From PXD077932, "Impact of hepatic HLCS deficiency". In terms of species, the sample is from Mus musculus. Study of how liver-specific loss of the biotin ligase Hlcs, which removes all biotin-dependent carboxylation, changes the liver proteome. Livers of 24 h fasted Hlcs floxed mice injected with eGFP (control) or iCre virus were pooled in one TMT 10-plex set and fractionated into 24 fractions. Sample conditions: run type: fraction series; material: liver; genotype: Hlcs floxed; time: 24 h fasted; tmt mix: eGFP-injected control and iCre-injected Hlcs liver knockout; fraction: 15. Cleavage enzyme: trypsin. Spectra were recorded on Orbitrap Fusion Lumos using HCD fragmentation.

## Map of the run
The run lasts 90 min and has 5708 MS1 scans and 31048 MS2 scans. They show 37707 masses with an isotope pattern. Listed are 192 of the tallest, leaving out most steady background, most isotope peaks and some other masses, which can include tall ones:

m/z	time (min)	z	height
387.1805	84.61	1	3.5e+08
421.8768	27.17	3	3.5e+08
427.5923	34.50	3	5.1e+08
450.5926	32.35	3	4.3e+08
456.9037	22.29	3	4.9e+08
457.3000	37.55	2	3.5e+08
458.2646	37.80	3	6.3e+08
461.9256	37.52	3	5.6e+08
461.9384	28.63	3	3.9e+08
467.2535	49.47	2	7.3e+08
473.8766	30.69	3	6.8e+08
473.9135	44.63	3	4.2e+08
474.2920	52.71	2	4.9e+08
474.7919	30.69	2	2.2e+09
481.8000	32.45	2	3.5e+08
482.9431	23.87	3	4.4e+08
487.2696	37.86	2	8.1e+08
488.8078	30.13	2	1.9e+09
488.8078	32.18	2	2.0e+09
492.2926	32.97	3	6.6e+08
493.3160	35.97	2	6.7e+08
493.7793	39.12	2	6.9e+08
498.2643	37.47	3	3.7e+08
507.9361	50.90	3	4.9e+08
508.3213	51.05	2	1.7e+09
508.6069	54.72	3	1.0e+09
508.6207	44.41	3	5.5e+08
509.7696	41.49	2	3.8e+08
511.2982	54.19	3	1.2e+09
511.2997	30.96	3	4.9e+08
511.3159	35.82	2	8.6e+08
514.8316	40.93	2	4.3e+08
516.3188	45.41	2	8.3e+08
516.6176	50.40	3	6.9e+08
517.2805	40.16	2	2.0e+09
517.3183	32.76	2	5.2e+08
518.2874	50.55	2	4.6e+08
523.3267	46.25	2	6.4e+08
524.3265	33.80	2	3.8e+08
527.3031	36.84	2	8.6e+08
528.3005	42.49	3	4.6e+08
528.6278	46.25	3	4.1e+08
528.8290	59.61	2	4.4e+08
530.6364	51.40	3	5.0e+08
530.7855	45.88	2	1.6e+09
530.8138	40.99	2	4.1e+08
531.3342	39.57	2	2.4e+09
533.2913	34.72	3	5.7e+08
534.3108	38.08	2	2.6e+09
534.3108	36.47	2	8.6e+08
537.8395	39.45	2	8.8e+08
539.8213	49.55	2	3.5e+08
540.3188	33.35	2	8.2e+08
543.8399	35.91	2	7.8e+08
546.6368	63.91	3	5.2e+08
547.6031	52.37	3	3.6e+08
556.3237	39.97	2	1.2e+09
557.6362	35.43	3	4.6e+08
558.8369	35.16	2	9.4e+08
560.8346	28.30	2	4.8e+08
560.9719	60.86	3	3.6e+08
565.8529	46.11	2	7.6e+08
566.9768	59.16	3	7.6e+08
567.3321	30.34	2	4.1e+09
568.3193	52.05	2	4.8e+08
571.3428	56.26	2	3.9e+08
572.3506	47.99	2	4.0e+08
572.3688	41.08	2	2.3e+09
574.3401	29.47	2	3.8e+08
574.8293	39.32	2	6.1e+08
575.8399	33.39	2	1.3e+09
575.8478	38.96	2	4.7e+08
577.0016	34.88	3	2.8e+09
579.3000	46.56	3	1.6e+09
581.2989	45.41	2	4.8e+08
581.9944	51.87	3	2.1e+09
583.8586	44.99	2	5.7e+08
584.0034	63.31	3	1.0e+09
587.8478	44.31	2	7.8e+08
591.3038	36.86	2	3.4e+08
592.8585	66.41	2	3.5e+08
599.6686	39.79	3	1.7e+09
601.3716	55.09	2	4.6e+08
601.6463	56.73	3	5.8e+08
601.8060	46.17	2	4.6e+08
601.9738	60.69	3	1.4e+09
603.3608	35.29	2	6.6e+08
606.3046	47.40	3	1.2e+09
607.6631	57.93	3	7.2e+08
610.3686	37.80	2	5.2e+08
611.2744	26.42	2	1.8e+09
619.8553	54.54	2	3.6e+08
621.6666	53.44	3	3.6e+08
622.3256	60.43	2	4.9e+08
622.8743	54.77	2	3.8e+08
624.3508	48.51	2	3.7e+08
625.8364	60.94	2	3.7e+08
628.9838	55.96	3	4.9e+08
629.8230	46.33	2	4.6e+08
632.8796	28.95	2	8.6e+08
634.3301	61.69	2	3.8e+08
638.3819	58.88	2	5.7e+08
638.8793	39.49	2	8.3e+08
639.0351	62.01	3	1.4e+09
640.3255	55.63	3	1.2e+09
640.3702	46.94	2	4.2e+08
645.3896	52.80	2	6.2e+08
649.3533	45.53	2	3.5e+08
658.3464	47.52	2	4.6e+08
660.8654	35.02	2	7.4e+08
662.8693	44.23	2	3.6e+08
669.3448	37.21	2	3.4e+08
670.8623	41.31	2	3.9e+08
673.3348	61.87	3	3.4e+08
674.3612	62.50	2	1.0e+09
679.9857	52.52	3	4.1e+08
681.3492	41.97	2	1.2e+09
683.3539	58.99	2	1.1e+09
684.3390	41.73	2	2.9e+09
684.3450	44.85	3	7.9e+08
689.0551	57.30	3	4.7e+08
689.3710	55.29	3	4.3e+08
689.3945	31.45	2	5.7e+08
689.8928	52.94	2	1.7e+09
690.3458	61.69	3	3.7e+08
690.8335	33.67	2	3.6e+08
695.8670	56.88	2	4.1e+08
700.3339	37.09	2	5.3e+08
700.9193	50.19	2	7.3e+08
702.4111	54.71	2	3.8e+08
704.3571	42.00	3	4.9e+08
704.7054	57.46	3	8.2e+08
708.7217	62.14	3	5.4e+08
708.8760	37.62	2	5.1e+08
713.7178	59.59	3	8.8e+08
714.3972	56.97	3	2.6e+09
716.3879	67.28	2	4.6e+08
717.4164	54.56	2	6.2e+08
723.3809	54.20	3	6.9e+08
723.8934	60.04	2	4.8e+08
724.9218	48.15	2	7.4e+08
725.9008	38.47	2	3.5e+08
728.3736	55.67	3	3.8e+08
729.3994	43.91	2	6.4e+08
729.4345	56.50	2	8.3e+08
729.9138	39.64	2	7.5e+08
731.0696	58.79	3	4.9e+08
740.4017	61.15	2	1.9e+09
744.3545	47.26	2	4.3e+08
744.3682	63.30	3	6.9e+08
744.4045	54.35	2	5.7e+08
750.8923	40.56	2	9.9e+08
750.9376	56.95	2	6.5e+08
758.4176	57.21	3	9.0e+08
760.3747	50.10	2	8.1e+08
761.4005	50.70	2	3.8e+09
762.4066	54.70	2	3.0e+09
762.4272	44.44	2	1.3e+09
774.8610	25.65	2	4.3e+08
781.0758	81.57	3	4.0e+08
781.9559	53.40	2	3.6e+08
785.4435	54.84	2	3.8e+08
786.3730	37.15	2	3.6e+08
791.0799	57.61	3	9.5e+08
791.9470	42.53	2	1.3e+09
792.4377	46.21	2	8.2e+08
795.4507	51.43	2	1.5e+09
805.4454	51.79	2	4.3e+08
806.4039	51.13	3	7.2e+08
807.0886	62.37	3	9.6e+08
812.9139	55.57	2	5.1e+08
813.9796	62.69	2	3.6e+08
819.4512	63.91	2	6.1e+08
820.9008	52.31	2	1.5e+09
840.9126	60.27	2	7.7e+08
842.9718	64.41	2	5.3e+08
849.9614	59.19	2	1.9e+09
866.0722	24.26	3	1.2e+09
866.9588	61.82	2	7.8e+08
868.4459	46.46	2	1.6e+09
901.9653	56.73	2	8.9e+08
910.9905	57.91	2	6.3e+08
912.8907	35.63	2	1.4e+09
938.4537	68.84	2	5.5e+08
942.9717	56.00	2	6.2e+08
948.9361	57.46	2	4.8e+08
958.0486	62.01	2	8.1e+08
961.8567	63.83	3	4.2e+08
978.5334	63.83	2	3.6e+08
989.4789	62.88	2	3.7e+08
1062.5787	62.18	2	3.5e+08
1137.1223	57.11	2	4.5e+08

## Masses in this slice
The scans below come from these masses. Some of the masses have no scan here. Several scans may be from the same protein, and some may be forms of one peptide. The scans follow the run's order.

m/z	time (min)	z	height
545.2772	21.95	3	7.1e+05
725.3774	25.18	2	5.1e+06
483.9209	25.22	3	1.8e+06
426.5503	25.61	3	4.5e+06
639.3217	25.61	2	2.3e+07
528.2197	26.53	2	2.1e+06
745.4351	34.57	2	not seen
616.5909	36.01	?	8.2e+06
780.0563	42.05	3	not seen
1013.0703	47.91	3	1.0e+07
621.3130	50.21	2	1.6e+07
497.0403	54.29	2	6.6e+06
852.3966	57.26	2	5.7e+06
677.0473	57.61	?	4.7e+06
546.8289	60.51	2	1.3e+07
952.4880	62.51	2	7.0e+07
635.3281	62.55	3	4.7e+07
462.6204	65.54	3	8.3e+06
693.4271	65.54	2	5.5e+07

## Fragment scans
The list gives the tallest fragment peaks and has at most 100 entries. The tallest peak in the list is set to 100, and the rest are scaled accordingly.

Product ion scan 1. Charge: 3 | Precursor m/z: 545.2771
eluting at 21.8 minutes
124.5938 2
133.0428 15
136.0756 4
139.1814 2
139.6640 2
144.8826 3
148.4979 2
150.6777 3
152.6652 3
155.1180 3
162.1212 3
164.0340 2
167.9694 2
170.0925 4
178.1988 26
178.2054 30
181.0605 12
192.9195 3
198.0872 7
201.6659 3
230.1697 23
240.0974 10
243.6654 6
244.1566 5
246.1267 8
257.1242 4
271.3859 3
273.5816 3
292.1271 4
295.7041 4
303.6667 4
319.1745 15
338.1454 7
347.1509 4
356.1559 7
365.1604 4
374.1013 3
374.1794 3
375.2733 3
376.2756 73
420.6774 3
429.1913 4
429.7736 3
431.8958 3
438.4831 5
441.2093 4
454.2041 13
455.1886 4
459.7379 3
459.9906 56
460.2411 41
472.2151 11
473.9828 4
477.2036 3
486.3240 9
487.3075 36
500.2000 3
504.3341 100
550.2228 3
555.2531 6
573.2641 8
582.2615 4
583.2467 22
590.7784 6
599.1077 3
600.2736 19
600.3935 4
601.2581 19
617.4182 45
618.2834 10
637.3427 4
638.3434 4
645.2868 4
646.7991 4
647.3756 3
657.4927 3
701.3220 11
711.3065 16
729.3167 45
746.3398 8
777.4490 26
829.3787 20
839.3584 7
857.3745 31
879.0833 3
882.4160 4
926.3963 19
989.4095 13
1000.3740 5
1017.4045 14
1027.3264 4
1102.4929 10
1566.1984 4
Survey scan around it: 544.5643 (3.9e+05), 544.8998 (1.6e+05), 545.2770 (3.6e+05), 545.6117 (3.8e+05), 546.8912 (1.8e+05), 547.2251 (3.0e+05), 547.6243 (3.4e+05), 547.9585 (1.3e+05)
Interpreted peaks: 376.28 [y(1) +K[+229.1629]], 504.33 [y(2) +Q], 617.42 [y(3) +L], 777.45 [y(4) +C[+57.0215]], 472.22 [b(4)], 601.26 [b(5) +E], 729.32 [b(6) +Q], 365.16 [b(6)²⁺], 857.37 [b(7) +Q], 429.19 [b(7)²⁺], 1017.40 [b(8) +C[+57.0215]], 486.32 [y(2)-H2O], 487.31 [y(2)-NH3], 244.16 [y(2)-NH3²⁺], 600.39 [y(3)-NH3], 170.09 [b(3)-H2O²⁺], 454.20 [b(4)-H2O], 455.19 [b(4)-NH3], 583.25 [b(5)-H2O], 292.13 [b(5)-H2O²⁺], 711.31 [b(6)-H2O], 356.16 [b(6)-H2O²⁺], 839.36 [b(7)-H2O], 420.68 [b(7)-NH3²⁺], 1000.37 [b(8)-NH3], 500.20 [b(8)-H2O²⁺], 573.26 [a(5)], 701.32 [a(6)], 829.38 [a(7)], 989.41 [a(8)], 257.12 [internal-QQ], 133.04 [C(cam) immonium], 230.17 [tag ion]
Sequence: EARDEQQC[+57.0215]LQK[+229.1629]
Reliability: confident
Protein: Delta(14)-sterol reductase TM7SF2 (Tm7sf2, Q71KT5)

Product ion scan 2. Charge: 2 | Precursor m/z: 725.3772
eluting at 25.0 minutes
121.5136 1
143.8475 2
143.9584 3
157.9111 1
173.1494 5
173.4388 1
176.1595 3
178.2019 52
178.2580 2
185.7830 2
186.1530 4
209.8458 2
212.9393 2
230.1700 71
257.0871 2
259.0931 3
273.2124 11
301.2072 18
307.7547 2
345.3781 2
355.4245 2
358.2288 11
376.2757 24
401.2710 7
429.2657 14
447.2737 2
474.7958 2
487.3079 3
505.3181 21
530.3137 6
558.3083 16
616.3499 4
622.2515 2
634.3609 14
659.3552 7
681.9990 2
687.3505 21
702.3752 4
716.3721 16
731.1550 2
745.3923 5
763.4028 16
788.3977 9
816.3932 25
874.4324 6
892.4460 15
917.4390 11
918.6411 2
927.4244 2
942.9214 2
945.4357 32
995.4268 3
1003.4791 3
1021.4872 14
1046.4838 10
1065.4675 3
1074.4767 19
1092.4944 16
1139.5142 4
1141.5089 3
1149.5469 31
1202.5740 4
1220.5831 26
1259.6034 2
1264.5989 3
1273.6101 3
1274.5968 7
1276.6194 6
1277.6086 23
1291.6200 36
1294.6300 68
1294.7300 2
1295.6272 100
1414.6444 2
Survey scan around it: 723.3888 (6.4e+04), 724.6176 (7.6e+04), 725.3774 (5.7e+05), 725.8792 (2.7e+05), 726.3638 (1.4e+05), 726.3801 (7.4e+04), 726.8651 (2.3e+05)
Interpreted peaks: 376.28 [y(1) +K[+229.1629]], 505.32 [y(2) +E], 634.36 [y(3) +E], 763.40 [y(4) +E], 892.45 [y(5) +E], 1021.49 [y(6) +E], 1149.55 [y(8) +GA], 301.21 [b(1) +[+229.1629]-A], 358.23 [b(2) +G], 429.27 [b(3) +A], 558.31 [b(4) +E], 687.35 [b(5) +E], 816.39 [b(6) +E], 945.44 [b(7) +E], 1074.48 [b(8) +E], 487.31 [y(2)-H2O], 616.35 [y(3)-H2O], 745.39 [y(4)-H2O], 874.43 [y(5)-H2O], 1003.48 [y(6)-H2O], 927.42 [b(7)-H2O], 273.21 [a(1)], 401.27 [a(3)], 530.31 [a(4)], 659.36 [a(5)], 788.40 [a(6)], 917.44 [a(7)], 1046.48 [a(8)], 716.37 [parent-H2O²⁺], 230.17 [tag ion]
Sequence: [+229.1629]-AGAEEEEEK[+229.1629]
Reliability: confident
Protein: Zinc finger CCCH domain-containing protein 18 (Zc3h18, Q0P678)

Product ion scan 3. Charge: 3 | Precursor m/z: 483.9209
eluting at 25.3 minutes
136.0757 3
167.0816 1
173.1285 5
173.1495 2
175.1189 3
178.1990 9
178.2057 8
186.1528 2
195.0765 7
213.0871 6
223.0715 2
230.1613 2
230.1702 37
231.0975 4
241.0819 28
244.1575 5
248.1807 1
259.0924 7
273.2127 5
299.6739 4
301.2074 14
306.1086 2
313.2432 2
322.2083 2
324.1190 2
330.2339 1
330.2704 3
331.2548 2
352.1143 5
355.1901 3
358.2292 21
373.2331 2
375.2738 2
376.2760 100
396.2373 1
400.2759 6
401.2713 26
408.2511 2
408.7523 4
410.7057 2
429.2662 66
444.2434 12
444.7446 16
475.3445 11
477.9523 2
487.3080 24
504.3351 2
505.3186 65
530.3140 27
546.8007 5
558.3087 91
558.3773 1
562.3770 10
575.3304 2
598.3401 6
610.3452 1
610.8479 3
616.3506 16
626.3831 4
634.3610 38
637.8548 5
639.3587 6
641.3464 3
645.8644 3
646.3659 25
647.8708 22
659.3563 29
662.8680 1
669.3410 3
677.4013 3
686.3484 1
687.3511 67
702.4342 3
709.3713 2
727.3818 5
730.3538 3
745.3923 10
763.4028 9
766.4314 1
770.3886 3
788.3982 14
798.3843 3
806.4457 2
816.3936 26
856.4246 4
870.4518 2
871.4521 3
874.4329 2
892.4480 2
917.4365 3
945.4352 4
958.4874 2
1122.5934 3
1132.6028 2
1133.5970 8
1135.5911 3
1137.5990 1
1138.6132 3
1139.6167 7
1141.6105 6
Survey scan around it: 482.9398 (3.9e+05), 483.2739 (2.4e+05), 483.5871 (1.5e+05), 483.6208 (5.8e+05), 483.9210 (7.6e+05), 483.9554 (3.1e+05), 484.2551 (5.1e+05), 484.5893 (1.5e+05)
The same neutral mass as scan 2, in a different charge state and at about the same time. The peaks in common include scan 2's b(5), b(6), b(7), y(1), y(2), y(3), y(4) and y(5).
Interpreted peaks: 376.28 [y(1) +K[+229.1629]], 505.32 [y(2) +E], 634.36 [y(3) +E], 763.40 [y(4) +E], 892.45 [y(5) +E], 301.21 [b(1) +[+229.1629]-A], 358.23 [b(2) +G], 429.27 [b(3) +A], 558.31 [b(4) +E], 687.35 [b(5) +E], 816.39 [b(6) +E], 945.44 [b(7) +E], 487.31 [y(2)-H2O], 244.16 [y(2)-H2O²⁺], 616.35 [y(3)-H2O], 745.39 [y(4)-H2O], 874.43 [y(5)-H2O], 669.34 [b(5)-H2O], 798.38 [b(6)-H2O], 273.21 [a(1)], 330.23 [a(2)], 401.27 [a(3)], 530.31 [a(4)], 659.36 [a(5)], 788.40 [a(6)], 917.44 [a(7)], 231.10 [internal-EE-CO], 241.08 [internal-EE-H2O], 259.09 [internal-EE], 230.17 [tag ion]
Sequence: [+229.1629]-AGAEEEEEK[+229.1629]
Reliability: confident
Protein: Zinc finger CCCH domain-containing protein 18 (Zc3h18, Q0P678)

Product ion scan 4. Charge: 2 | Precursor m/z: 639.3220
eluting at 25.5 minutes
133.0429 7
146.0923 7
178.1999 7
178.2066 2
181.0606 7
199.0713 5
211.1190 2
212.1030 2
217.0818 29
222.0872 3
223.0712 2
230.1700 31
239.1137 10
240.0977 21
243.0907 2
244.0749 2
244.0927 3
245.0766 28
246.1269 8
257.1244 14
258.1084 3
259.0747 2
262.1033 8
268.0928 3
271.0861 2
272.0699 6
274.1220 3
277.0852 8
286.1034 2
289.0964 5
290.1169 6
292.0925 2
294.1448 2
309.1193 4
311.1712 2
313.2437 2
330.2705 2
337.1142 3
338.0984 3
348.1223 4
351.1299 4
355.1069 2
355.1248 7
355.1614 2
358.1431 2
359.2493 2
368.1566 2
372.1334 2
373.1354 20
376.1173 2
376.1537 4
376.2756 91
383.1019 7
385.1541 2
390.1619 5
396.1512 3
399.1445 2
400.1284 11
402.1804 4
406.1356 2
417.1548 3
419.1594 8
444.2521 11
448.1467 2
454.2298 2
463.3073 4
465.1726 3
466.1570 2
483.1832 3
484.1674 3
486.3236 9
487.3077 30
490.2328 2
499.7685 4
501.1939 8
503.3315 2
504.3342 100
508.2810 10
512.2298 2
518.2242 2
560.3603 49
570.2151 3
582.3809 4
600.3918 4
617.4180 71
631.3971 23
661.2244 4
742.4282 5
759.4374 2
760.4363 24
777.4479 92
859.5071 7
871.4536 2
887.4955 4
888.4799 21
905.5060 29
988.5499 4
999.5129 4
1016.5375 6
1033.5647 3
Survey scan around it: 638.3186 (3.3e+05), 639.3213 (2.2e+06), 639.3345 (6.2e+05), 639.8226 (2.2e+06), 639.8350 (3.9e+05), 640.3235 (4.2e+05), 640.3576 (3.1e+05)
Against scan 1, this peptide measures about 356.18 Da lighter. Recurring here: that scan's y(1), y(2), y(3) and y(4). Moved by the same mass: scan 1's b(5) to 245.08 (b(2) here), b(6) to 373.14 (b(3) here), b(7) to 501.19 (b(4) here), b(8) to 661.22 (b(5) here).
Interpreted peaks: 376.28 [y(1) +K[+229.1629]], 504.33 [y(2) +Q], 617.42 [y(3) +L], 777.45 [y(4) +C[+57.0215]], 905.51 [y(5) +Q], 1033.56 [y(6) +Q], 245.08 [b(2) +DE], 373.14 [b(3) +Q], 501.19 [b(4) +Q], 661.22 [b(5) +C[+57.0215]], 359.25 [y(1)-NH3], 486.32 [y(2)-H2O], 487.31 [y(2)-NH3], 600.39 [y(3)-NH3], 759.44 [y(4)-H2O], 888.48 [y(5)-NH3], 1016.54 [y(6)-NH3], 355.12 [b(3)-H2O], 483.18 [b(4)-H2O], 484.17 [b(4)-NH3], 217.08 [a(2)], 240.10 [internal-EQ-H2O], 246.13 [internal-C[+57.0215]L-CO], 257.12 [internal-QQ], 258.11 [internal-EQ], 274.12 [internal-C[+57.0215]L], 289.10 [internal-QC[+57.0215]], 402.18 [internal-QC[+57.0215]L], 417.15 [internal-QQC[+57.0215]], 133.04 [C(cam) immonium], 230.17 [tag ion]
Sequence: DEQQC[+57.0215]LQK[+229.1629]
Reliability: confident
Protein: Delta(14)-sterol reductase TM7SF2 (Tm7sf2, Q71KT5)

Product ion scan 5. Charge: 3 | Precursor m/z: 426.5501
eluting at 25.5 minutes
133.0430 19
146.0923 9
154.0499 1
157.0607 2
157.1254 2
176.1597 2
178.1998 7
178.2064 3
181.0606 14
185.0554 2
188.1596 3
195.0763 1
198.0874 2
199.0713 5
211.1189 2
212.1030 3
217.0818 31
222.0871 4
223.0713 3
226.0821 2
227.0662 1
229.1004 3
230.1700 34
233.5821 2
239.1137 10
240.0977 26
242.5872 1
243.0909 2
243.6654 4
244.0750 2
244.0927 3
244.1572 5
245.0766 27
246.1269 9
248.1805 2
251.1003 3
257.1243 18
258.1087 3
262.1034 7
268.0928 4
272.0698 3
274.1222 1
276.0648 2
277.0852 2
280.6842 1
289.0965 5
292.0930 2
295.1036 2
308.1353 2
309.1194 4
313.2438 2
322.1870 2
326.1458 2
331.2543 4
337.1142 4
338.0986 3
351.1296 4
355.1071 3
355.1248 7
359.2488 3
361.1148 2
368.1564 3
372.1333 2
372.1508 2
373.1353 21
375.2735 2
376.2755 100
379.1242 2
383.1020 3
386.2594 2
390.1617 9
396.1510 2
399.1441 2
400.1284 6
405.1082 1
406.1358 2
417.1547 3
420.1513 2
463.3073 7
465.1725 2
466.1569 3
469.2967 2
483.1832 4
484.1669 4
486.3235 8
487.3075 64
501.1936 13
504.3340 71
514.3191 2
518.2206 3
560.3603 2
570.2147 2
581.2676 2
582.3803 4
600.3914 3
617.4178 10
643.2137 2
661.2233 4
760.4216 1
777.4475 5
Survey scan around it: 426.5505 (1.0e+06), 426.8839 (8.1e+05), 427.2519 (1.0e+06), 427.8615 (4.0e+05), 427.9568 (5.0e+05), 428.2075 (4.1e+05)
The same neutral mass as scan 4, in a different charge state and at about the same time. The peaks in common include that scan's b(2), b(3), b(4), b(5), y(1), y(2), y(3) and y(4).
Interpreted peaks: 376.28 [y(1) +K[+229.1629]], 504.33 [y(2) +Q], 617.42 [y(3) +L], 777.45 [y(4) +C[+57.0215]], 245.08 [b(2) +DE], 373.14 [b(3) +Q], 501.19 [b(4) +Q], 661.22 [b(5) +C[+57.0215]], 359.25 [y(1)-NH3], 486.32 [y(2)-H2O], 487.31 [y(2)-NH3], 244.16 [y(2)-NH3²⁺], 600.39 [y(3)-NH3], 760.42 [y(4)-NH3], 227.07 [b(2)-H2O], 355.12 [b(3)-H2O], 483.18 [b(4)-H2O], 484.17 [b(4)-NH3], 643.21 [b(5)-H2O], 217.08 [a(2)], 240.10 [internal-EQ-H2O], 246.13 [internal-C[+57.0215]L-CO], 257.12 [internal-QQ], 258.11 [internal-EQ], 274.12 [internal-C[+57.0215]L], 289.10 [internal-QC[+57.0215]], 417.15 [internal-QQC[+57.0215]], 133.04 [C(cam) immonium], 230.17 [tag ion]
Sequence: DEQQC[+57.0215]LQK[+229.1629]
Reliability: confident
Protein: Delta(14)-sterol reductase TM7SF2 (Tm7sf2, Q71KT5)

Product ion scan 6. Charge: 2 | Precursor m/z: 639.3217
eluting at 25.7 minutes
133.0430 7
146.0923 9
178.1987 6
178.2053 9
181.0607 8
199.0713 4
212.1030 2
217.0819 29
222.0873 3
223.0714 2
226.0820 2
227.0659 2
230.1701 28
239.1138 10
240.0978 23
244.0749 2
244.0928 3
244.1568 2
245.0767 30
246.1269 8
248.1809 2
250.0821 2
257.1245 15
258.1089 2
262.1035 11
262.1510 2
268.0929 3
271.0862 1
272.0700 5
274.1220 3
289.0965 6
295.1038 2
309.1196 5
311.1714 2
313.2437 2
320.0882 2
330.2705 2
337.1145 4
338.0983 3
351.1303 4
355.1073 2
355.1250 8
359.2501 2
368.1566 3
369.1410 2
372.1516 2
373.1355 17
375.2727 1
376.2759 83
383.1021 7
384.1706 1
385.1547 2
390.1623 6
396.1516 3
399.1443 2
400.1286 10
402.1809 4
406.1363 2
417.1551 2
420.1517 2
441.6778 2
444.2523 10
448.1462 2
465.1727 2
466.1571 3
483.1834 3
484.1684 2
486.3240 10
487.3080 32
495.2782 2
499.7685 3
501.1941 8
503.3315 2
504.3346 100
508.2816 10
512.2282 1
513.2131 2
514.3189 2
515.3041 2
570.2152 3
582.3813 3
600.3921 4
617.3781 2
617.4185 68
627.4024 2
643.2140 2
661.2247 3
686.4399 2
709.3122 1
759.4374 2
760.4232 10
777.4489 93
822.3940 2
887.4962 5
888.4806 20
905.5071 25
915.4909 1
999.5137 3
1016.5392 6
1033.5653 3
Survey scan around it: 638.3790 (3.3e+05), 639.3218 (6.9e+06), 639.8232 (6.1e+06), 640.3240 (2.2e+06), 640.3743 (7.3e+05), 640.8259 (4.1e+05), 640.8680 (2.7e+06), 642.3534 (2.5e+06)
The same neutral mass as scan 5, in a different charge state and at about the same time. Shared peaks include scan 5's b(2), b(3), b(4), b(5), y(1), y(2), y(3) and y(4).
Interpreted peaks: 376.28 [y(1) +K[+229.1629]], 504.33 [y(2) +Q], 617.42 [y(3) +L], 777.45 [y(4) +C[+57.0215]], 905.51 [y(5) +Q], 1033.57 [y(6) +Q], 245.08 [b(2) +DE], 373.14 [b(3) +Q], 501.19 [b(4) +Q], 661.22 [b(5) +C[+57.0215]], 359.25 [y(1)-NH3], 486.32 [y(2)-H2O], 487.31 [y(2)-NH3], 600.39 [y(3)-NH3], 759.44 [y(4)-H2O], 760.42 [y(4)-NH3], 888.48 [y(5)-NH3], 1016.54 [y(6)-NH3], 227.07 [b(2)-H2O], 355.13 [b(3)-H2O], 483.18 [b(4)-H2O], 484.17 [b(4)-NH3], 643.21 [b(5)-H2O], 217.08 [a(2)], 240.10 [internal-EQ-H2O], 246.13 [internal-C[+57.0215]L-CO], 257.12 [internal-QQ], 258.11 [internal-EQ], 274.12 [internal-C[+57.0215]L], 289.10 [internal-QC[+57.0215]], 402.18 [internal-QC[+57.0215]L], 417.16 [internal-QQC[+57.0215]], 133.04 [C(cam) immonium], 230.17 [tag ion]
Sequence: DEQQC[+57.0215]LQK[+229.1629]
Reliability: confident
Protein: Delta(14)-sterol reductase TM7SF2 (Tm7sf2, Q71KT5)

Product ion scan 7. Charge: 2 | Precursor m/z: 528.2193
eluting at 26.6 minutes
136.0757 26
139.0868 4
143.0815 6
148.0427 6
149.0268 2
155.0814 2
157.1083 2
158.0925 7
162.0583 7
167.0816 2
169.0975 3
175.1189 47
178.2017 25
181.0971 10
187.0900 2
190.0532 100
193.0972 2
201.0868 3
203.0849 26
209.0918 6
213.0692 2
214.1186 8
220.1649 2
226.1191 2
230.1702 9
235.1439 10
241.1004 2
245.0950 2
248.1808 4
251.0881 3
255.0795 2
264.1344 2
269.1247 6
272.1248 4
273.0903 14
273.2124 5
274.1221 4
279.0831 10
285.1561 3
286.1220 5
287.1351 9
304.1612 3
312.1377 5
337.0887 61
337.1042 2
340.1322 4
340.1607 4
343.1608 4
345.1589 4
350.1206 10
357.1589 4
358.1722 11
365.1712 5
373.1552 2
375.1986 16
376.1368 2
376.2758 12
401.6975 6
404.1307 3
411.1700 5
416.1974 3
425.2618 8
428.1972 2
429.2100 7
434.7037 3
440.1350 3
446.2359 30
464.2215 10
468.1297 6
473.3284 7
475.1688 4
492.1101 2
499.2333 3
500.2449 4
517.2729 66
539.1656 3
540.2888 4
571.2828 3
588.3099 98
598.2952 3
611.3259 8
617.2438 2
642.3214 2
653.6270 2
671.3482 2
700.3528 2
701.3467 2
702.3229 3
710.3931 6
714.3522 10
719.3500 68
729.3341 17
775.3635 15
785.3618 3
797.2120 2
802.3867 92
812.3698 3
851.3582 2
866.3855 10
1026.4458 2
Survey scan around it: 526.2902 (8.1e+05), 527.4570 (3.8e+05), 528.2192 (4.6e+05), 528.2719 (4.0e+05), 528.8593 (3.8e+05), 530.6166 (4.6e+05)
Interpreted peaks: 175.12 [y(1) +R], 304.16 [y(2) +E], 375.20 [y(3) +A], 446.24 [y(4) +A], 517.27 [y(5) +A], 588.31 [y(6) +A], 719.35 [y(7) +M], 866.39 [y(8) +M[+15.9949]], 190.05 [b(1) +[+42.0106]-M[+15.9949]], 337.09 [b(2) +M[+15.9949]], 468.13 [b(3) +M], 539.17 [b(4) +A], 157.11 [y(1)-H2O], 158.09 [y(1)-NH3], 287.14 [y(2)-NH3], 358.17 [y(3)-NH3], 429.21 [y(4)-NH3], 500.24 [y(5)-NH3], 571.28 [y(6)-NH3], 701.35 [y(7)-H2O], 702.32 [y(7)-NH3], 802.39 [y(8)-CH4SO], 273.09 [b(2)-CH4SO], 404.13 [b(3)-CH4SO], 475.17 [b(4)-CH4SO], 617.24 [b(6)-CH4SO], 162.06 [a(1)], 440.14 [a(3)], 143.08 [internal-AA], 201.09 [internal-AE], 203.08 [internal-MA], 214.12 [internal-AAA], 251.09 [internal-M[+15.9949]M-CO], 272.12 [internal-AAE], 274.12 [internal-MAA], 279.08 [internal-M[+15.9949]M], 285.16 [internal-AAAA], 343.16 [internal-AAAE], 345.16 [internal-MAAA], 350.12 [internal-M[+15.9949]MA]
Sequence: [+42.0106]-M[+15.9949]M[+15.9949]MAAAAER
Reliability: confident
Protein: Methyltransferase-like 26 (Mettl26, Q9DCS2)

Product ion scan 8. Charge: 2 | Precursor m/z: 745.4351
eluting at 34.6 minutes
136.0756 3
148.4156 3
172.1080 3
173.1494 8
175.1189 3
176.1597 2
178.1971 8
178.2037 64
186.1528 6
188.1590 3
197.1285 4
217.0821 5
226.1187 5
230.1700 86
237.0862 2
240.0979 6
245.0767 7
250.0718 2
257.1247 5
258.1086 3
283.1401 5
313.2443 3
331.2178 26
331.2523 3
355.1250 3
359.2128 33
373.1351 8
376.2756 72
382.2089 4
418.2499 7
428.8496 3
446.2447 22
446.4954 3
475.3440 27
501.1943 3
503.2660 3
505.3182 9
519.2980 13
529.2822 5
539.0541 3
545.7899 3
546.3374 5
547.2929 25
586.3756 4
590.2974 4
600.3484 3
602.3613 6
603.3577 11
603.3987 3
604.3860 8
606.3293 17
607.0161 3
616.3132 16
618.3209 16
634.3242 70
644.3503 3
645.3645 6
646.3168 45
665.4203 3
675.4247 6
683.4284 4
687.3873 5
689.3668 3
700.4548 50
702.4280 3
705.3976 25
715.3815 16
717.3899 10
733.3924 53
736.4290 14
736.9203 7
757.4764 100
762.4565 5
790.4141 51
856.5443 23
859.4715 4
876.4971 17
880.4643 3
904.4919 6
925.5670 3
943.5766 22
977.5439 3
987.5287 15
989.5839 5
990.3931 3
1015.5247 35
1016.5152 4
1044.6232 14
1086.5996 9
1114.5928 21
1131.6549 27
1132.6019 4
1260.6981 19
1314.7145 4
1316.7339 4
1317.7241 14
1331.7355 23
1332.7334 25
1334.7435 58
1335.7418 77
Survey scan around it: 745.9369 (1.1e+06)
Interpreted peaks: 376.28 [y(1) +K[+229.1629]], 475.34 [y(2) +V], 603.40 [y(3) +Q], 700.45 [y(4) +P], 757.48 [y(5) +G], 856.54 [y(6) +V], 943.58 [y(7) +S], 1044.62 [y(8) +T], 1131.65 [y(9) +S], 359.21 [b(1) +[+229.1629]-E], 446.24 [b(2) +S], 547.29 [b(3) +T], 634.32 [b(4) +S], 733.39 [b(5) +V], 790.41 [b(6) +G], 1015.52 [b(8) +PQ], 1114.59 [b(9) +V], 586.38 [y(3)-NH3], 683.43 [y(4)-NH3], 925.57 [y(7)-H2O], 529.28 [b(3)-H2O], 616.31 [b(4)-H2O], 715.38 [b(5)-H2O], 331.22 [a(1)], 418.25 [a(2)], 519.30 [a(3)], 606.33 [a(4)], 705.40 [a(5)], 987.53 [a(8)], 1086.60 [a(9)], 736.43 [parent-H2O²⁺], 736.92 [parent-NH3²⁺], 226.12 [internal-PQ], 283.14 [internal-GPQ], 382.21 [internal-VGPQ], 230.17 [tag ion]
Sequence: [+229.1629]-ESTSVGPQVK[+229.1629]
Reliability: confident
Protein: Zinc finger CCCH domain-containing protein 18 (Zc3h18, Q0P678)

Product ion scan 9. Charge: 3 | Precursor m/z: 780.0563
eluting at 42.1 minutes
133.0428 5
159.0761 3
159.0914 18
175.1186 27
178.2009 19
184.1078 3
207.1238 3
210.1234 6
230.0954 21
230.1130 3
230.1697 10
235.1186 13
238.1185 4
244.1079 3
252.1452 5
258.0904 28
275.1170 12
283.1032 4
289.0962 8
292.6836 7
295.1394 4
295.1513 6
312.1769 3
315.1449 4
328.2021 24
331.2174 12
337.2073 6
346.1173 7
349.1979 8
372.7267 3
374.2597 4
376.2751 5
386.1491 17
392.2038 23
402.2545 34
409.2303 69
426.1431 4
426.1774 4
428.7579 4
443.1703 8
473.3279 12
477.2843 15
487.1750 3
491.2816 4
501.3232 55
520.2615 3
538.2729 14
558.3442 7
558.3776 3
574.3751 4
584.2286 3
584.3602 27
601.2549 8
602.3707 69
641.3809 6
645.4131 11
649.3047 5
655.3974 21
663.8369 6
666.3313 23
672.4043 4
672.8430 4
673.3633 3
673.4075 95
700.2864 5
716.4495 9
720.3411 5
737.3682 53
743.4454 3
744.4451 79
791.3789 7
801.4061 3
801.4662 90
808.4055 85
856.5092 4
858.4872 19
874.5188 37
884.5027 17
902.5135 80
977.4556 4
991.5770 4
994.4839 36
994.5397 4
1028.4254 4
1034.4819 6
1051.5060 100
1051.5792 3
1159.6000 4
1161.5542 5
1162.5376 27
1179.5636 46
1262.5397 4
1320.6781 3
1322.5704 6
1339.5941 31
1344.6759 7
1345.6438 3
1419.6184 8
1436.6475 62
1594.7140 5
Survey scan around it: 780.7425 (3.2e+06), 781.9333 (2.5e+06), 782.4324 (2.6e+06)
Interpreted peaks: 175.12 [y(1) +R], 312.18 [y(2) +H], 409.23 [y(3) +P], 538.27 [y(4) +E], 666.33 [y(5) +Q], 737.37 [y(6) +A], 808.41 [y(7) +A], 994.48 [y(8) +W], 1051.51 [y(9) +G], 1179.56 [y(10) +Q], 1339.59 [y(11) +C[+57.0215]], 1436.65 [y(12) +P], 1594.71 [y(14) +GT], 331.22 [b(1) +[+229.1629]-T], 402.25 [b(2) +A], 501.32 [b(3) +V], 602.37 [b(4) +T], 673.41 [b(5) +A], 744.45 [b(6) +A], 801.47 [b(7) +G], 902.51 [b(8) +T], 1159.60 [b(10) +PC[+57.0215]], 1344.68 [b(12) +QG], 295.15 [y(2)-NH3], 392.20 [y(3)-NH3], 520.26 [y(4)-H2O], 649.30 [y(5)-NH3], 720.34 [y(6)-NH3], 791.38 [y(7)-NH3], 977.46 [y(8)-NH3], 1034.48 [y(9)-NH3], 1161.55 [y(10)-H2O], 1162.54 [y(10)-NH3], 1322.57 [y(11)-NH3], 1419.62 [y(12)-NH3], 584.36 [b(4)-H2O], 655.40 [b(5)-H2O], 884.50 [b(8)-H2O], 374.26 [a(2)], 473.33 [a(3)], 574.38 [a(4)], 645.41 [a(5)], 716.45 [a(6)], 874.52 [a(8)], 159.08 [internal-GT], 207.12 [internal-PH-CO], 230.10 [internal-PC[+57.0215]-CO], 230.11 [internal-AGT], 235.12 [internal-PH], 244.11 [internal-GW], 258.09 [internal-PC[+57.0215]], 289.10 [internal-C[+57.0215]Q], 315.14 [internal-GWA], 346.12 [internal-C[+57.0215]QG], 386.15 [internal-PC[+57.0215]Q], 443.17 [internal-PC[+57.0215]QG], 700.29 [internal-PC[+57.0215]QGWA], 133.04 [C(cam) immonium], 159.09 [W immonium], 230.17 [tag ion]
Sequence: [+229.1629]-TAVTAAGTPC[+57.0215]QGWAAQEPHR
Reliability: confident
Protein: Plasminogen (Plg, P20918)

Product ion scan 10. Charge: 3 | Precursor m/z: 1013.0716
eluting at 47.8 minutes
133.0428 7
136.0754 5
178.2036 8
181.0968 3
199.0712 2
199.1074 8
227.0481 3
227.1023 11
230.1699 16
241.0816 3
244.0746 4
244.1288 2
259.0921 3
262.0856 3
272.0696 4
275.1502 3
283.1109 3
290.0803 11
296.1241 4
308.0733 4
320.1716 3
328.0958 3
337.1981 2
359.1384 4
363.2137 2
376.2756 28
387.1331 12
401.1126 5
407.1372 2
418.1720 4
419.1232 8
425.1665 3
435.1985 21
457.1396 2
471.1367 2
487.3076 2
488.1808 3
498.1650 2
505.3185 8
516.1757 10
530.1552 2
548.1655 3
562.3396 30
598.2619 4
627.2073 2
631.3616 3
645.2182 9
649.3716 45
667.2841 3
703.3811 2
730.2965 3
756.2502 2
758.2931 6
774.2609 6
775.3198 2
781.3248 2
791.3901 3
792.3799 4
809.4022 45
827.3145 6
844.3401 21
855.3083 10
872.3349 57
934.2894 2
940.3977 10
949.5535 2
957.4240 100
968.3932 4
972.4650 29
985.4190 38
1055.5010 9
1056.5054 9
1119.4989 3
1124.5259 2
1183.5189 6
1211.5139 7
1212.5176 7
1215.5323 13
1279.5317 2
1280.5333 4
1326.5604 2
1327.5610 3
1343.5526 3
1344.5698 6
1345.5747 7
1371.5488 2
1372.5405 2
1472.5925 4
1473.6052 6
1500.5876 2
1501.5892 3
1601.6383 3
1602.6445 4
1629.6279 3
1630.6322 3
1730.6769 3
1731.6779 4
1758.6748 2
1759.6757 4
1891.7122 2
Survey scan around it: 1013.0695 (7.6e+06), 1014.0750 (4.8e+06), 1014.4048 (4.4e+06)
Interpreted peaks: 376.28 [y(1) +K[+229.1629]], 505.32 [y(2) +E], 562.34 [y(3) +G], 649.37 [y(4) +S], 809.40 [y(5) +C[+57.0215]], 972.47 [y(6) +Y], 1119.50 [y(7) +M[+15.9949]], 1279.53 [y(8) +C[+57.0215]], 320.17 [b(2) +RY], 435.20 [b(3) +D], 598.26 [b(4) +Y], 758.29 [b(5) +C[+57.0215]], 872.33 [b(6) +N], 985.42 [b(7) +I], 1211.51 [b(9) +PE], 1371.55 [b(10) +C[+57.0215]], 1500.59 [b(11) +E], 1629.63 [b(12) +E], 1758.67 [b(13) +E], 487.31 [y(2)-H2O], 631.36 [y(4)-H2O], 791.39 [y(5)-H2O], 792.38 [y(5)-NH3], 1055.50 [y(7)-CH4SO], 1215.53 [y(8)-CH4SO], 1344.57 [y(9)-CH4SO], 418.17 [b(3)-NH3], 855.31 [b(6)-NH3], 968.39 [b(7)-NH3], 730.30 [a(5)], 844.34 [a(6)], 957.42 [a(7)], 1183.52 [a(9)], 1343.55 [a(10)], 1472.59 [a(11)], 1601.64 [a(12)], 1730.68 [a(13)], 199.11 [internal-PE-CO], 227.10 [internal-PE], 241.08 [internal-EE-H2O], 259.09 [internal-EE], 262.09 [internal-EC[+57.0215]-CO], 272.07 [internal-EC[+57.0215]-H2O], 290.08 [internal-EC[+57.0215]], 308.07 [internal-C[+57.0215]M[+15.9949]], 387.13 [internal-PEC[+57.0215]], 401.11 [internal-EC[+57.0215]E-H2O], 419.12 [internal-EC[+57.0215]E], 471.14 [internal-C[+57.0215]M[+15.9949]Y], 516.18 [internal-PEC[+57.0215]E], 548.17 [internal-EC[+57.0215]EE], 645.22 [internal-PEC[+57.0215]EE], 774.26 [internal-PEC[+57.0215]EEE], 133.04 [C(cam) immonium], 136.08 [Y immonium], 230.17 [tag ion], 1056.51 [y(7)-CH4SO iso1], 1212.52 [b(9) iso1], 1345.57 [y(9)-CH4SO iso1], 1372.54 [b(10) iso1], 1473.61 [a(11) iso1], 1501.59 [b(11) iso1], 1602.64 [a(12) iso1], 1630.63 [b(12) iso1], 1731.68 [a(13) iso1], 1759.68 [b(13) iso1]
Sequence: RYDYC[+57.0215]NIPEC[+57.0215]EEEC[+57.0215]M[+15.9949]YC[+57.0215]SGEK[+229.1629]
Reliability: confident
Protein: Plasminogen (Plg, P20918)

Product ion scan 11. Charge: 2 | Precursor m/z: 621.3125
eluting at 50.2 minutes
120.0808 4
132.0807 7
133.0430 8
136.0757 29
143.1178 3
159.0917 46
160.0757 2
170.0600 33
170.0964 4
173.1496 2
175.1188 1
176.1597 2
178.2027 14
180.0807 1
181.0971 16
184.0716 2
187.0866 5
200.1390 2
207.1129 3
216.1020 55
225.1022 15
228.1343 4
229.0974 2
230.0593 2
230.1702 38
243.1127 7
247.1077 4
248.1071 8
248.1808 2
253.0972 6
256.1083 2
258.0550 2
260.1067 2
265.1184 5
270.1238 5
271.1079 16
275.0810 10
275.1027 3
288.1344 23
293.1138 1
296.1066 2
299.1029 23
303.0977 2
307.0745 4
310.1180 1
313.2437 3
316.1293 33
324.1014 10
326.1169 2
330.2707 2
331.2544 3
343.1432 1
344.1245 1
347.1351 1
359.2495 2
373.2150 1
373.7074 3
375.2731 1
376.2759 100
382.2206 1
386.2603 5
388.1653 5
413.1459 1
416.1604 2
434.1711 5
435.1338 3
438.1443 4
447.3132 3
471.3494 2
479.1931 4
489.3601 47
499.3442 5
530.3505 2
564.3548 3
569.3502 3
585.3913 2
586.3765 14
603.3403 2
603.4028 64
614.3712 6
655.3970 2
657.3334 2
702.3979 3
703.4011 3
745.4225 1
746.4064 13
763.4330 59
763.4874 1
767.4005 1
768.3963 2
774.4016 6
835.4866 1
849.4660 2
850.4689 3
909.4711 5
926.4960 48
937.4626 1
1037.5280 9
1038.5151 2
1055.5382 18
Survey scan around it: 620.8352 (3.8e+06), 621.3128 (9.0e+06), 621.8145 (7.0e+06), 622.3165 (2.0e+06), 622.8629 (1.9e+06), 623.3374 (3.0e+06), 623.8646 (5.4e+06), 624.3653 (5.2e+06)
Interpreted peaks: 376.28 [y(1) +K[+229.1629]], 489.36 [y(2) +L], 603.40 [y(3) +N], 763.43 [y(4) +C[+57.0215]], 382.22 [y(4)²⁺], 926.50 [y(5) +Y], 1055.54 [y(6) +E], 316.13 [b(2) +WE], 479.19 [b(3) +Y], 359.25 [y(1)-NH3], 471.35 [y(2)-H2O], 585.39 [y(3)-H2O], 586.38 [y(3)-NH3], 745.42 [y(4)-H2O], 746.41 [y(4)-NH3], 373.71 [y(4)-NH3²⁺], 909.47 [y(5)-NH3], 1037.53 [y(6)-H2O], 1038.52 [y(6)-NH3], 288.13 [a(2)], 200.14 [internal-NL-CO], 228.13 [internal-NL], 265.12 [internal-EY-CO], 275.08 [internal-C[+57.0215]N], 275.10 [internal-EY-H2O], 293.11 [internal-EY], 296.11 [internal-YC[+57.0215]-CO], 324.10 [internal-YC[+57.0215]], 388.17 [internal-C[+57.0215]NL], 438.14 [internal-YC[+57.0215]N], 133.04 [C(cam) immonium], 136.08 [Y immonium], 159.09 [W immonium], 230.17 [tag ion]
Sequence: WEYC[+57.0215]NLK[+229.1629]
Reliability: confident
Protein: Plasminogen (Plg, P20918)

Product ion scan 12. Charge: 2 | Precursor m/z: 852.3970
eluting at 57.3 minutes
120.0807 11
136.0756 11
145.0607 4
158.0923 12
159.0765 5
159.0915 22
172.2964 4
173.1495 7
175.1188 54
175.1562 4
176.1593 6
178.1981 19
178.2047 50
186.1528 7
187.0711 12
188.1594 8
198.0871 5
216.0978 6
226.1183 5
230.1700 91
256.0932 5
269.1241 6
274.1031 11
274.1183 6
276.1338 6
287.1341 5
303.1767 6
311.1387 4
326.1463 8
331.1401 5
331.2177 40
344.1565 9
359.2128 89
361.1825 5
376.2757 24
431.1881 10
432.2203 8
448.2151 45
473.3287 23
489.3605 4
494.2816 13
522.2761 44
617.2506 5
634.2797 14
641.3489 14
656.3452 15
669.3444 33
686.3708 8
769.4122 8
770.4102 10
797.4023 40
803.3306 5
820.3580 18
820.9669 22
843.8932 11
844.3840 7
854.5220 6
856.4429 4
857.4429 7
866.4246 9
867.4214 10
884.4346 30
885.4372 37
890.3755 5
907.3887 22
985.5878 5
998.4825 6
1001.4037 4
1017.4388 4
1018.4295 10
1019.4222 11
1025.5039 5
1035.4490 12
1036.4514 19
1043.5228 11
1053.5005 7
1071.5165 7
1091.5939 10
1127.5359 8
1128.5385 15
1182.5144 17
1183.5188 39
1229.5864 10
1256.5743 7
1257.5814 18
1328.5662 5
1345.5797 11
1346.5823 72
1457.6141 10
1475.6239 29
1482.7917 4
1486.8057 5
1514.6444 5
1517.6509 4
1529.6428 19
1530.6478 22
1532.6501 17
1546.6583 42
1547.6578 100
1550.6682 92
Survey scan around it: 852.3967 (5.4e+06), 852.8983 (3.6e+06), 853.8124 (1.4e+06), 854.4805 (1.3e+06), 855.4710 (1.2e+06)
Interpreted peaks: 175.12 [y(1) +R], 361.18 [y(3) +GE], 448.22 [y(4) +S], 634.28 [y(6) +GE], 820.36 [y(7) +W], 907.39 [y(8) +S], 1035.45 [y(9) +Q], 1182.51 [y(10) +F], 1345.58 [y(11) +Y], 359.21 [b(1) +[+229.1629]-E], 522.28 [b(2) +Y], 669.34 [b(3) +F], 797.40 [b(4) +Q], 884.43 [b(5) +S], 1127.54 [b(7) +WG], 1256.57 [b(8) +E], 158.09 [y(1)-NH3], 287.13 [y(2)-NH3], 344.16 [y(3)-NH3], 431.19 [y(4)-NH3], 617.25 [y(6)-NH3], 803.33 [y(7)-NH3], 1017.44 [y(9)-H2O], 1018.43 [y(9)-NH3], 866.42 [b(5)-H2O], 331.22 [a(1)], 494.28 [a(2)], 641.35 [a(3)], 769.41 [a(4)], 856.44 [a(5)], 256.09 [internal-GES-H2O], 274.10 [internal-GES], 331.14 [internal-SWG], 120.08 [F immonium], 136.08 [Y immonium], 159.09 [W immonium], 230.17 [tag ion]
Sequence: [+229.1629]-EYFQSWGESGER
Reliability: confident
Protein: Lanosterol 14-alpha demethylase (Cyp51a1, Q8K0C4)

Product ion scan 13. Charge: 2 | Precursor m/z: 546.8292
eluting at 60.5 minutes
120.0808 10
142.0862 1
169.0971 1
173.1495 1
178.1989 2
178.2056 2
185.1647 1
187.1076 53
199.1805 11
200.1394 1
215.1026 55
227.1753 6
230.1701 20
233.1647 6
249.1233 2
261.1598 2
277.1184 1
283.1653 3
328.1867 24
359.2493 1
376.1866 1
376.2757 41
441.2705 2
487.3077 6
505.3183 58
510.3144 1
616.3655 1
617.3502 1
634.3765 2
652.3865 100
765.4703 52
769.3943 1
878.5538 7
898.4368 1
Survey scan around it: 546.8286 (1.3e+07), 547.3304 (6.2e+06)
Interpreted peaks: 376.28 [y(1) +K[+229.1629]], 505.32 [y(2) +E], 652.39 [y(3) +F], 765.47 [y(4) +L], 878.55 [y(5) +I], 215.10 [b(2) +DV], 328.19 [b(3) +I], 441.27 [b(4) +L], 359.25 [y(1)-NH3], 487.31 [y(2)-H2O], 634.38 [y(3)-H2O], 187.11 [a(2)], 199.18 [internal-IL-CO], 227.18 [internal-IL], 233.16 [internal-LF-CO], 249.12 [internal-FE-CO], 261.16 [internal-LF], 277.12 [internal-FE], 120.08 [F immonium], 230.17 [tag ion]
Sequence: DVILFEK[+229.1629]
Reliability: confident
Protein: Plasminogen (Plg, P20918)

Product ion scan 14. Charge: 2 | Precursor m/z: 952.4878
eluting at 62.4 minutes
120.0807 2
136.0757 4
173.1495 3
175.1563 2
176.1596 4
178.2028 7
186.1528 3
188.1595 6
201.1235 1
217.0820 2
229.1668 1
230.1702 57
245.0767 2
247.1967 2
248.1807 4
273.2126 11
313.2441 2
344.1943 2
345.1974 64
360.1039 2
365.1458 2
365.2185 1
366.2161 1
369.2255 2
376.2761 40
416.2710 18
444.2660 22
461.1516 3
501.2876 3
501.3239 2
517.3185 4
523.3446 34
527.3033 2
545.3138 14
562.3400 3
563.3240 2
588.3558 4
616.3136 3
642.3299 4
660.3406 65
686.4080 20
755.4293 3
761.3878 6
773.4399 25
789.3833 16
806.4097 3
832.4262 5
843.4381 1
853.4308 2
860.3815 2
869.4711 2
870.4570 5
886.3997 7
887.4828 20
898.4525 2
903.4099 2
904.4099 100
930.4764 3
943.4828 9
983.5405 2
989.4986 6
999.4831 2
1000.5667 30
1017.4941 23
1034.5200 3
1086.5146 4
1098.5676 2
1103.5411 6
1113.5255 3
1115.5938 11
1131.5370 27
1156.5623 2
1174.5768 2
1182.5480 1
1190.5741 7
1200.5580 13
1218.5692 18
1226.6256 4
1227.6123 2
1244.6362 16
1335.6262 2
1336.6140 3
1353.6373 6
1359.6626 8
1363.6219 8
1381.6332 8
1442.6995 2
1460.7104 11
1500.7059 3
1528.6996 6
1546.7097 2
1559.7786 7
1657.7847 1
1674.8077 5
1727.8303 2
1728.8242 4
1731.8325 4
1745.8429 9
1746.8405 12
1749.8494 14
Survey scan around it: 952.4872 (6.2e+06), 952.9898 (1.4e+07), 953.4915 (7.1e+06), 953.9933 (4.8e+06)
Interpreted peaks: 376.28 [y(1) +K[+229.1629]], 523.34 [y(2) +F], 686.41 [y(3) +Y], 773.44 [y(4) +S], 887.48 [y(5) +N], 1000.57 [y(6) +L], 1115.59 [y(7) +D], 1244.64 [y(8) +E], 1359.66 [y(9) +D], 1460.71 [y(10) +T], 1559.78 [y(11) +V], 345.20 [b(1) +[+229.1629]-D], 444.27 [b(2) +V], 545.31 [b(3) +T], 660.34 [b(4) +D], 789.38 [b(5) +E], 904.41 [b(6) +D], 1017.49 [b(7) +L], 1131.54 [b(8) +N], 1218.57 [b(9) +S], 1381.63 [b(10) +Y], 1528.70 [b(11) +F], 755.43 [y(4)-H2O], 869.47 [y(5)-H2O], 870.46 [y(5)-NH3], 983.54 [y(6)-NH3], 1098.57 [y(7)-NH3], 1226.63 [y(8)-H2O], 1227.61 [y(8)-NH3], 1442.70 [y(10)-H2O], 527.30 [b(3)-H2O], 642.33 [b(4)-H2O], 886.40 [b(6)-H2O], 999.48 [b(7)-H2O], 1113.53 [b(8)-H2O], 1200.56 [b(9)-H2O], 1363.62 [b(10)-H2O], 416.27 [a(2)], 517.32 [a(3)], 761.39 [a(5)], 989.50 [a(7)], 1103.54 [a(8)], 1190.57 [a(9)], 1353.64 [a(10)], 1500.71 [a(11)], 943.48 [parent-H2O²⁺], 201.12 [internal-VT], 217.08 [internal-TD], 245.08 [internal-DE], 360.10 [internal-DED], 365.15 [internal-NSY], 461.15 [internal-TDED], 120.08 [F immonium], 136.08 [Y immonium], 230.17 [tag ion]
Sequence: [+229.1629]-DVTDEDLNSYFK[+229.1629]
Reliability: confident
Protein: 3-hydroxyisobutyryl-CoA hydrolase, mitochondrial (Hibch, Q8QZS1)

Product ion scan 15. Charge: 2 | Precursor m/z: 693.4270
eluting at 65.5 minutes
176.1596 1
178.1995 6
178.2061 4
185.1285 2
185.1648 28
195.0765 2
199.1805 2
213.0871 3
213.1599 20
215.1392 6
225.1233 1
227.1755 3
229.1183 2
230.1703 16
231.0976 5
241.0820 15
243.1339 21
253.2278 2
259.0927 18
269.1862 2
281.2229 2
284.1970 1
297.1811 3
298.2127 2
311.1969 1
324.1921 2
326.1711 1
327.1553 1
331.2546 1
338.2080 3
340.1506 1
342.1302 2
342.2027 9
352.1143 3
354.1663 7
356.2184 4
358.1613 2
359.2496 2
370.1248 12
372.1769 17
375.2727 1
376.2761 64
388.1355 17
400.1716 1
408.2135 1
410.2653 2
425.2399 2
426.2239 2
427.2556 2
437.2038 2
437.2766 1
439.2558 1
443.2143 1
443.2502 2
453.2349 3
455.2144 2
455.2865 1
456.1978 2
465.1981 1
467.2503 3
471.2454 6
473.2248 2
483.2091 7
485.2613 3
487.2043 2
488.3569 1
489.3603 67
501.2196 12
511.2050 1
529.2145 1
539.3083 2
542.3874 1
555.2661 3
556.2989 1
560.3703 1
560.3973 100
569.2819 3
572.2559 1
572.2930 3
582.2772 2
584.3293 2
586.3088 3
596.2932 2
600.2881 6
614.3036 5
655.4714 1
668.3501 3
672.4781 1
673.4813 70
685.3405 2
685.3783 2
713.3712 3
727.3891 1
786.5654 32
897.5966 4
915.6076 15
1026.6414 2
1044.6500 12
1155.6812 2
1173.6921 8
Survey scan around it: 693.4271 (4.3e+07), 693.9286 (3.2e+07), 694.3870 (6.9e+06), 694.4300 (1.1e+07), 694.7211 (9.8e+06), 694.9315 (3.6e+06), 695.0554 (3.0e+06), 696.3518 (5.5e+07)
Interpreted peaks: 376.28 [y(1) +K[+229.1629]], 489.36 [y(2) +L], 560.40 [y(3) +A], 673.48 [y(4) +L], 786.57 [y(5) +L], 915.61 [y(6) +E], 1044.65 [y(7) +E], 1173.69 [y(8) +E], 213.16 [b(2) +VL], 342.20 [b(3) +E], 471.25 [b(4) +E], 600.29 [b(5) +E], 713.37 [b(6) +L], 359.25 [y(1)-NH3], 542.39 [y(3)-H2O], 655.47 [y(4)-H2O], 897.60 [y(6)-H2O], 1026.64 [y(7)-H2O], 1155.68 [y(8)-H2O], 324.19 [b(3)-H2O], 453.23 [b(4)-H2O], 582.28 [b(5)-H2O], 185.16 [a(2)], 443.25 [a(4)], 572.29 [a(5)], 685.38 [a(6)], 185.13 [internal-LA], 199.18 [internal-LL-CO], 215.14 [internal-LE-CO], 225.12 [internal-LE-H2O], 227.18 [internal-LL], 231.10 [internal-EE-CO], 241.08 [internal-EE-H2O], 243.13 [internal-LE], 259.09 [internal-EE], 298.21 [internal-LLA], 338.21 [internal-ELL-H2O], 354.17 [internal-LEE-H2O], 356.22 [internal-ELL], 370.12 [internal-EEE-H2O], 372.18 [internal-LEE], 388.14 [internal-EEE], 427.26 [internal-ELLA], 485.26 [internal-EELL], 501.22 [internal-LEEE], 230.17 [tag ion]
Sequence: VLEEELLALK[+229.1629]
Reliability: confident
Protein: 3-hydroxyisobutyryl-CoA hydrolase, mitochondrial (Hibch, Q8QZS1)

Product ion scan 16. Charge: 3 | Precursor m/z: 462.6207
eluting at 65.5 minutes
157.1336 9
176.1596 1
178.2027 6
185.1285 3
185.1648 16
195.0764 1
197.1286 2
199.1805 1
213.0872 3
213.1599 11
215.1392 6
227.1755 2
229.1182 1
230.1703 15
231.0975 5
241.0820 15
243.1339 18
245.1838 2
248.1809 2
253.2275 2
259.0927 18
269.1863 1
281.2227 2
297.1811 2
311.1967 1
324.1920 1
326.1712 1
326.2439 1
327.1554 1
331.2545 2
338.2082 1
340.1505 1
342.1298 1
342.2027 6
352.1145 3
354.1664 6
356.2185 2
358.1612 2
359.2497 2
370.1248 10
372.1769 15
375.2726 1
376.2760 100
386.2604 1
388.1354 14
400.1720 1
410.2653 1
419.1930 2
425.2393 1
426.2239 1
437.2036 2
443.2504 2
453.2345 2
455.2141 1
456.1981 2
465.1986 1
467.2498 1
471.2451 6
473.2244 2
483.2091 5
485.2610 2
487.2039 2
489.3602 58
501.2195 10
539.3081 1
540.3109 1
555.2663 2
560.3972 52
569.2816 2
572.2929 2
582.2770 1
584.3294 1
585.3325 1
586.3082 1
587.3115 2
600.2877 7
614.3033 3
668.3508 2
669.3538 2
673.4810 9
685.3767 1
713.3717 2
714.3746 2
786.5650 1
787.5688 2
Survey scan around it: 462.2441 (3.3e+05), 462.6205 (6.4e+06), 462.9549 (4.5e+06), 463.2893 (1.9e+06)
The same neutral mass as scan 15, at another charge and at about the same time. Recurring here: that scan's b(4), b(5), b(6), y(1), y(2), y(3), y(4) and y(5).
Interpreted peaks: 376.28 [y(1) +K[+229.1629]], 489.36 [y(2) +L], 245.18 [y(2)²⁺], 560.40 [y(3) +A], 673.48 [y(4) +L], 786.57 [y(5) +L], 213.16 [b(2) +VL], 342.20 [b(3) +E], 471.25 [b(4) +E], 600.29 [b(5) +E], 713.37 [b(6) +L], 359.25 [y(1)-NH3], 324.19 [b(3)-H2O], 453.23 [b(4)-H2O], 582.28 [b(5)-H2O], 185.16 [a(2)], 443.25 [a(4)], 572.29 [a(5)], 685.38 [a(6)], 157.13 [internal-LA-CO], 185.13 [internal-LA], 199.18 [internal-LL-CO], 215.14 [internal-LE-CO], 227.18 [internal-LL], 231.10 [internal-EE-CO], 241.08 [internal-EE-H2O], 243.13 [internal-LE], 259.09 [internal-EE], 338.21 [internal-ELL-H2O], 354.17 [internal-LEE-H2O], 356.22 [internal-ELL], 370.12 [internal-EEE-H2O], 372.18 [internal-LEE], 388.14 [internal-EEE], 485.26 [internal-EELL], 501.22 [internal-LEEE], 230.17 [tag ion]
Sequence: VLEEELLALK[+229.1629]
Reliability: confident
Protein: 3-hydroxyisobutyryl-CoA hydrolase, mitochondrial (Hibch, Q8QZS1)

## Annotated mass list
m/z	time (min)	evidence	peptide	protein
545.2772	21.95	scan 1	EARDEQQC[+57.0215]LQK[+229.1629]	Tm7sf2
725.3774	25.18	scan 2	[+229.1629]-AGAEEEEEK[+229.1629]	Zc3h18
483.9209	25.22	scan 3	[+229.1629]-AGAEEEEEK[+229.1629]	Zc3h18
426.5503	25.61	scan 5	DEQQC[+57.0215]LQK[+229.1629]	Tm7sf2
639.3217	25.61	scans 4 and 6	DEQQC[+57.0215]LQK[+229.1629]	Tm7sf2
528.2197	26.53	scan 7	[+42.0106]-M[+15.9949]M[+15.9949]MAAAAER	Mettl26
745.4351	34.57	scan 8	[+229.1629]-ESTSVGPQVK[+229.1629]	Zc3h18
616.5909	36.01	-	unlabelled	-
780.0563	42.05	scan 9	[+229.1629]-TAVTAAGTPC[+57.0215]QGWAAQEPHR	Plg
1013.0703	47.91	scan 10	RYDYC[+57.0215]NIPEC[+57.0215]EEEC[+57.0215]M[+15.9949]YC[+57.0215]SGEK[+229.1629]	Plg
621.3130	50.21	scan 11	WEYC[+57.0215]NLK[+229.1629]	Plg
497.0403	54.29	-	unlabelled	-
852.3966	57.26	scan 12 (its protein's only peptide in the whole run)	[+229.1629]-EYFQSWGESGER	Cyp51a1 (rests on one peptide)
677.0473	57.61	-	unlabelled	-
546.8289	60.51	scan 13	DVILFEK[+229.1629]	Plg
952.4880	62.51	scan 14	[+229.1629]-DVTDEDLNSYFK[+229.1629]	Hibch
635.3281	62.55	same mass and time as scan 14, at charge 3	[+229.1629]-DVTDEDLNSYFK[+229.1629]	Hibch
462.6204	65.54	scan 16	VLEEELLALK[+229.1629]	Hibch
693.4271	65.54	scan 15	VLEEELLALK[+229.1629]	Hibch

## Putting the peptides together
- Scans 1, 4, 5 and 6: 2 peptides of Delta(14)-sterol reductase TM7SF2 (Tm7sf2, Q71KT5). These scans cover residues 387-397 of its 418 residues.
- Scans 2, 3 and 8: 2 peptides of Zinc finger CCCH domain-containing protein 18 (Zc3h18, Q0P678). These scans cover residues 146-154 and 497-506 of its 948 residues.
- Scans 9, 10, 11 and 13: 4 peptides of Plasminogen (Plg, P20918). These scans cover residues 90-96, 172-192, 446-452 and 493-512 of its 812 residues.
- Scans 14, 15 and 16: 2 peptides of 3-hydroxyisobutyryl-CoA hydrolase, mitochondrial (Hibch, Q8QZS1). These scans cover residues 223-232 and 365-376 of its 385 residues.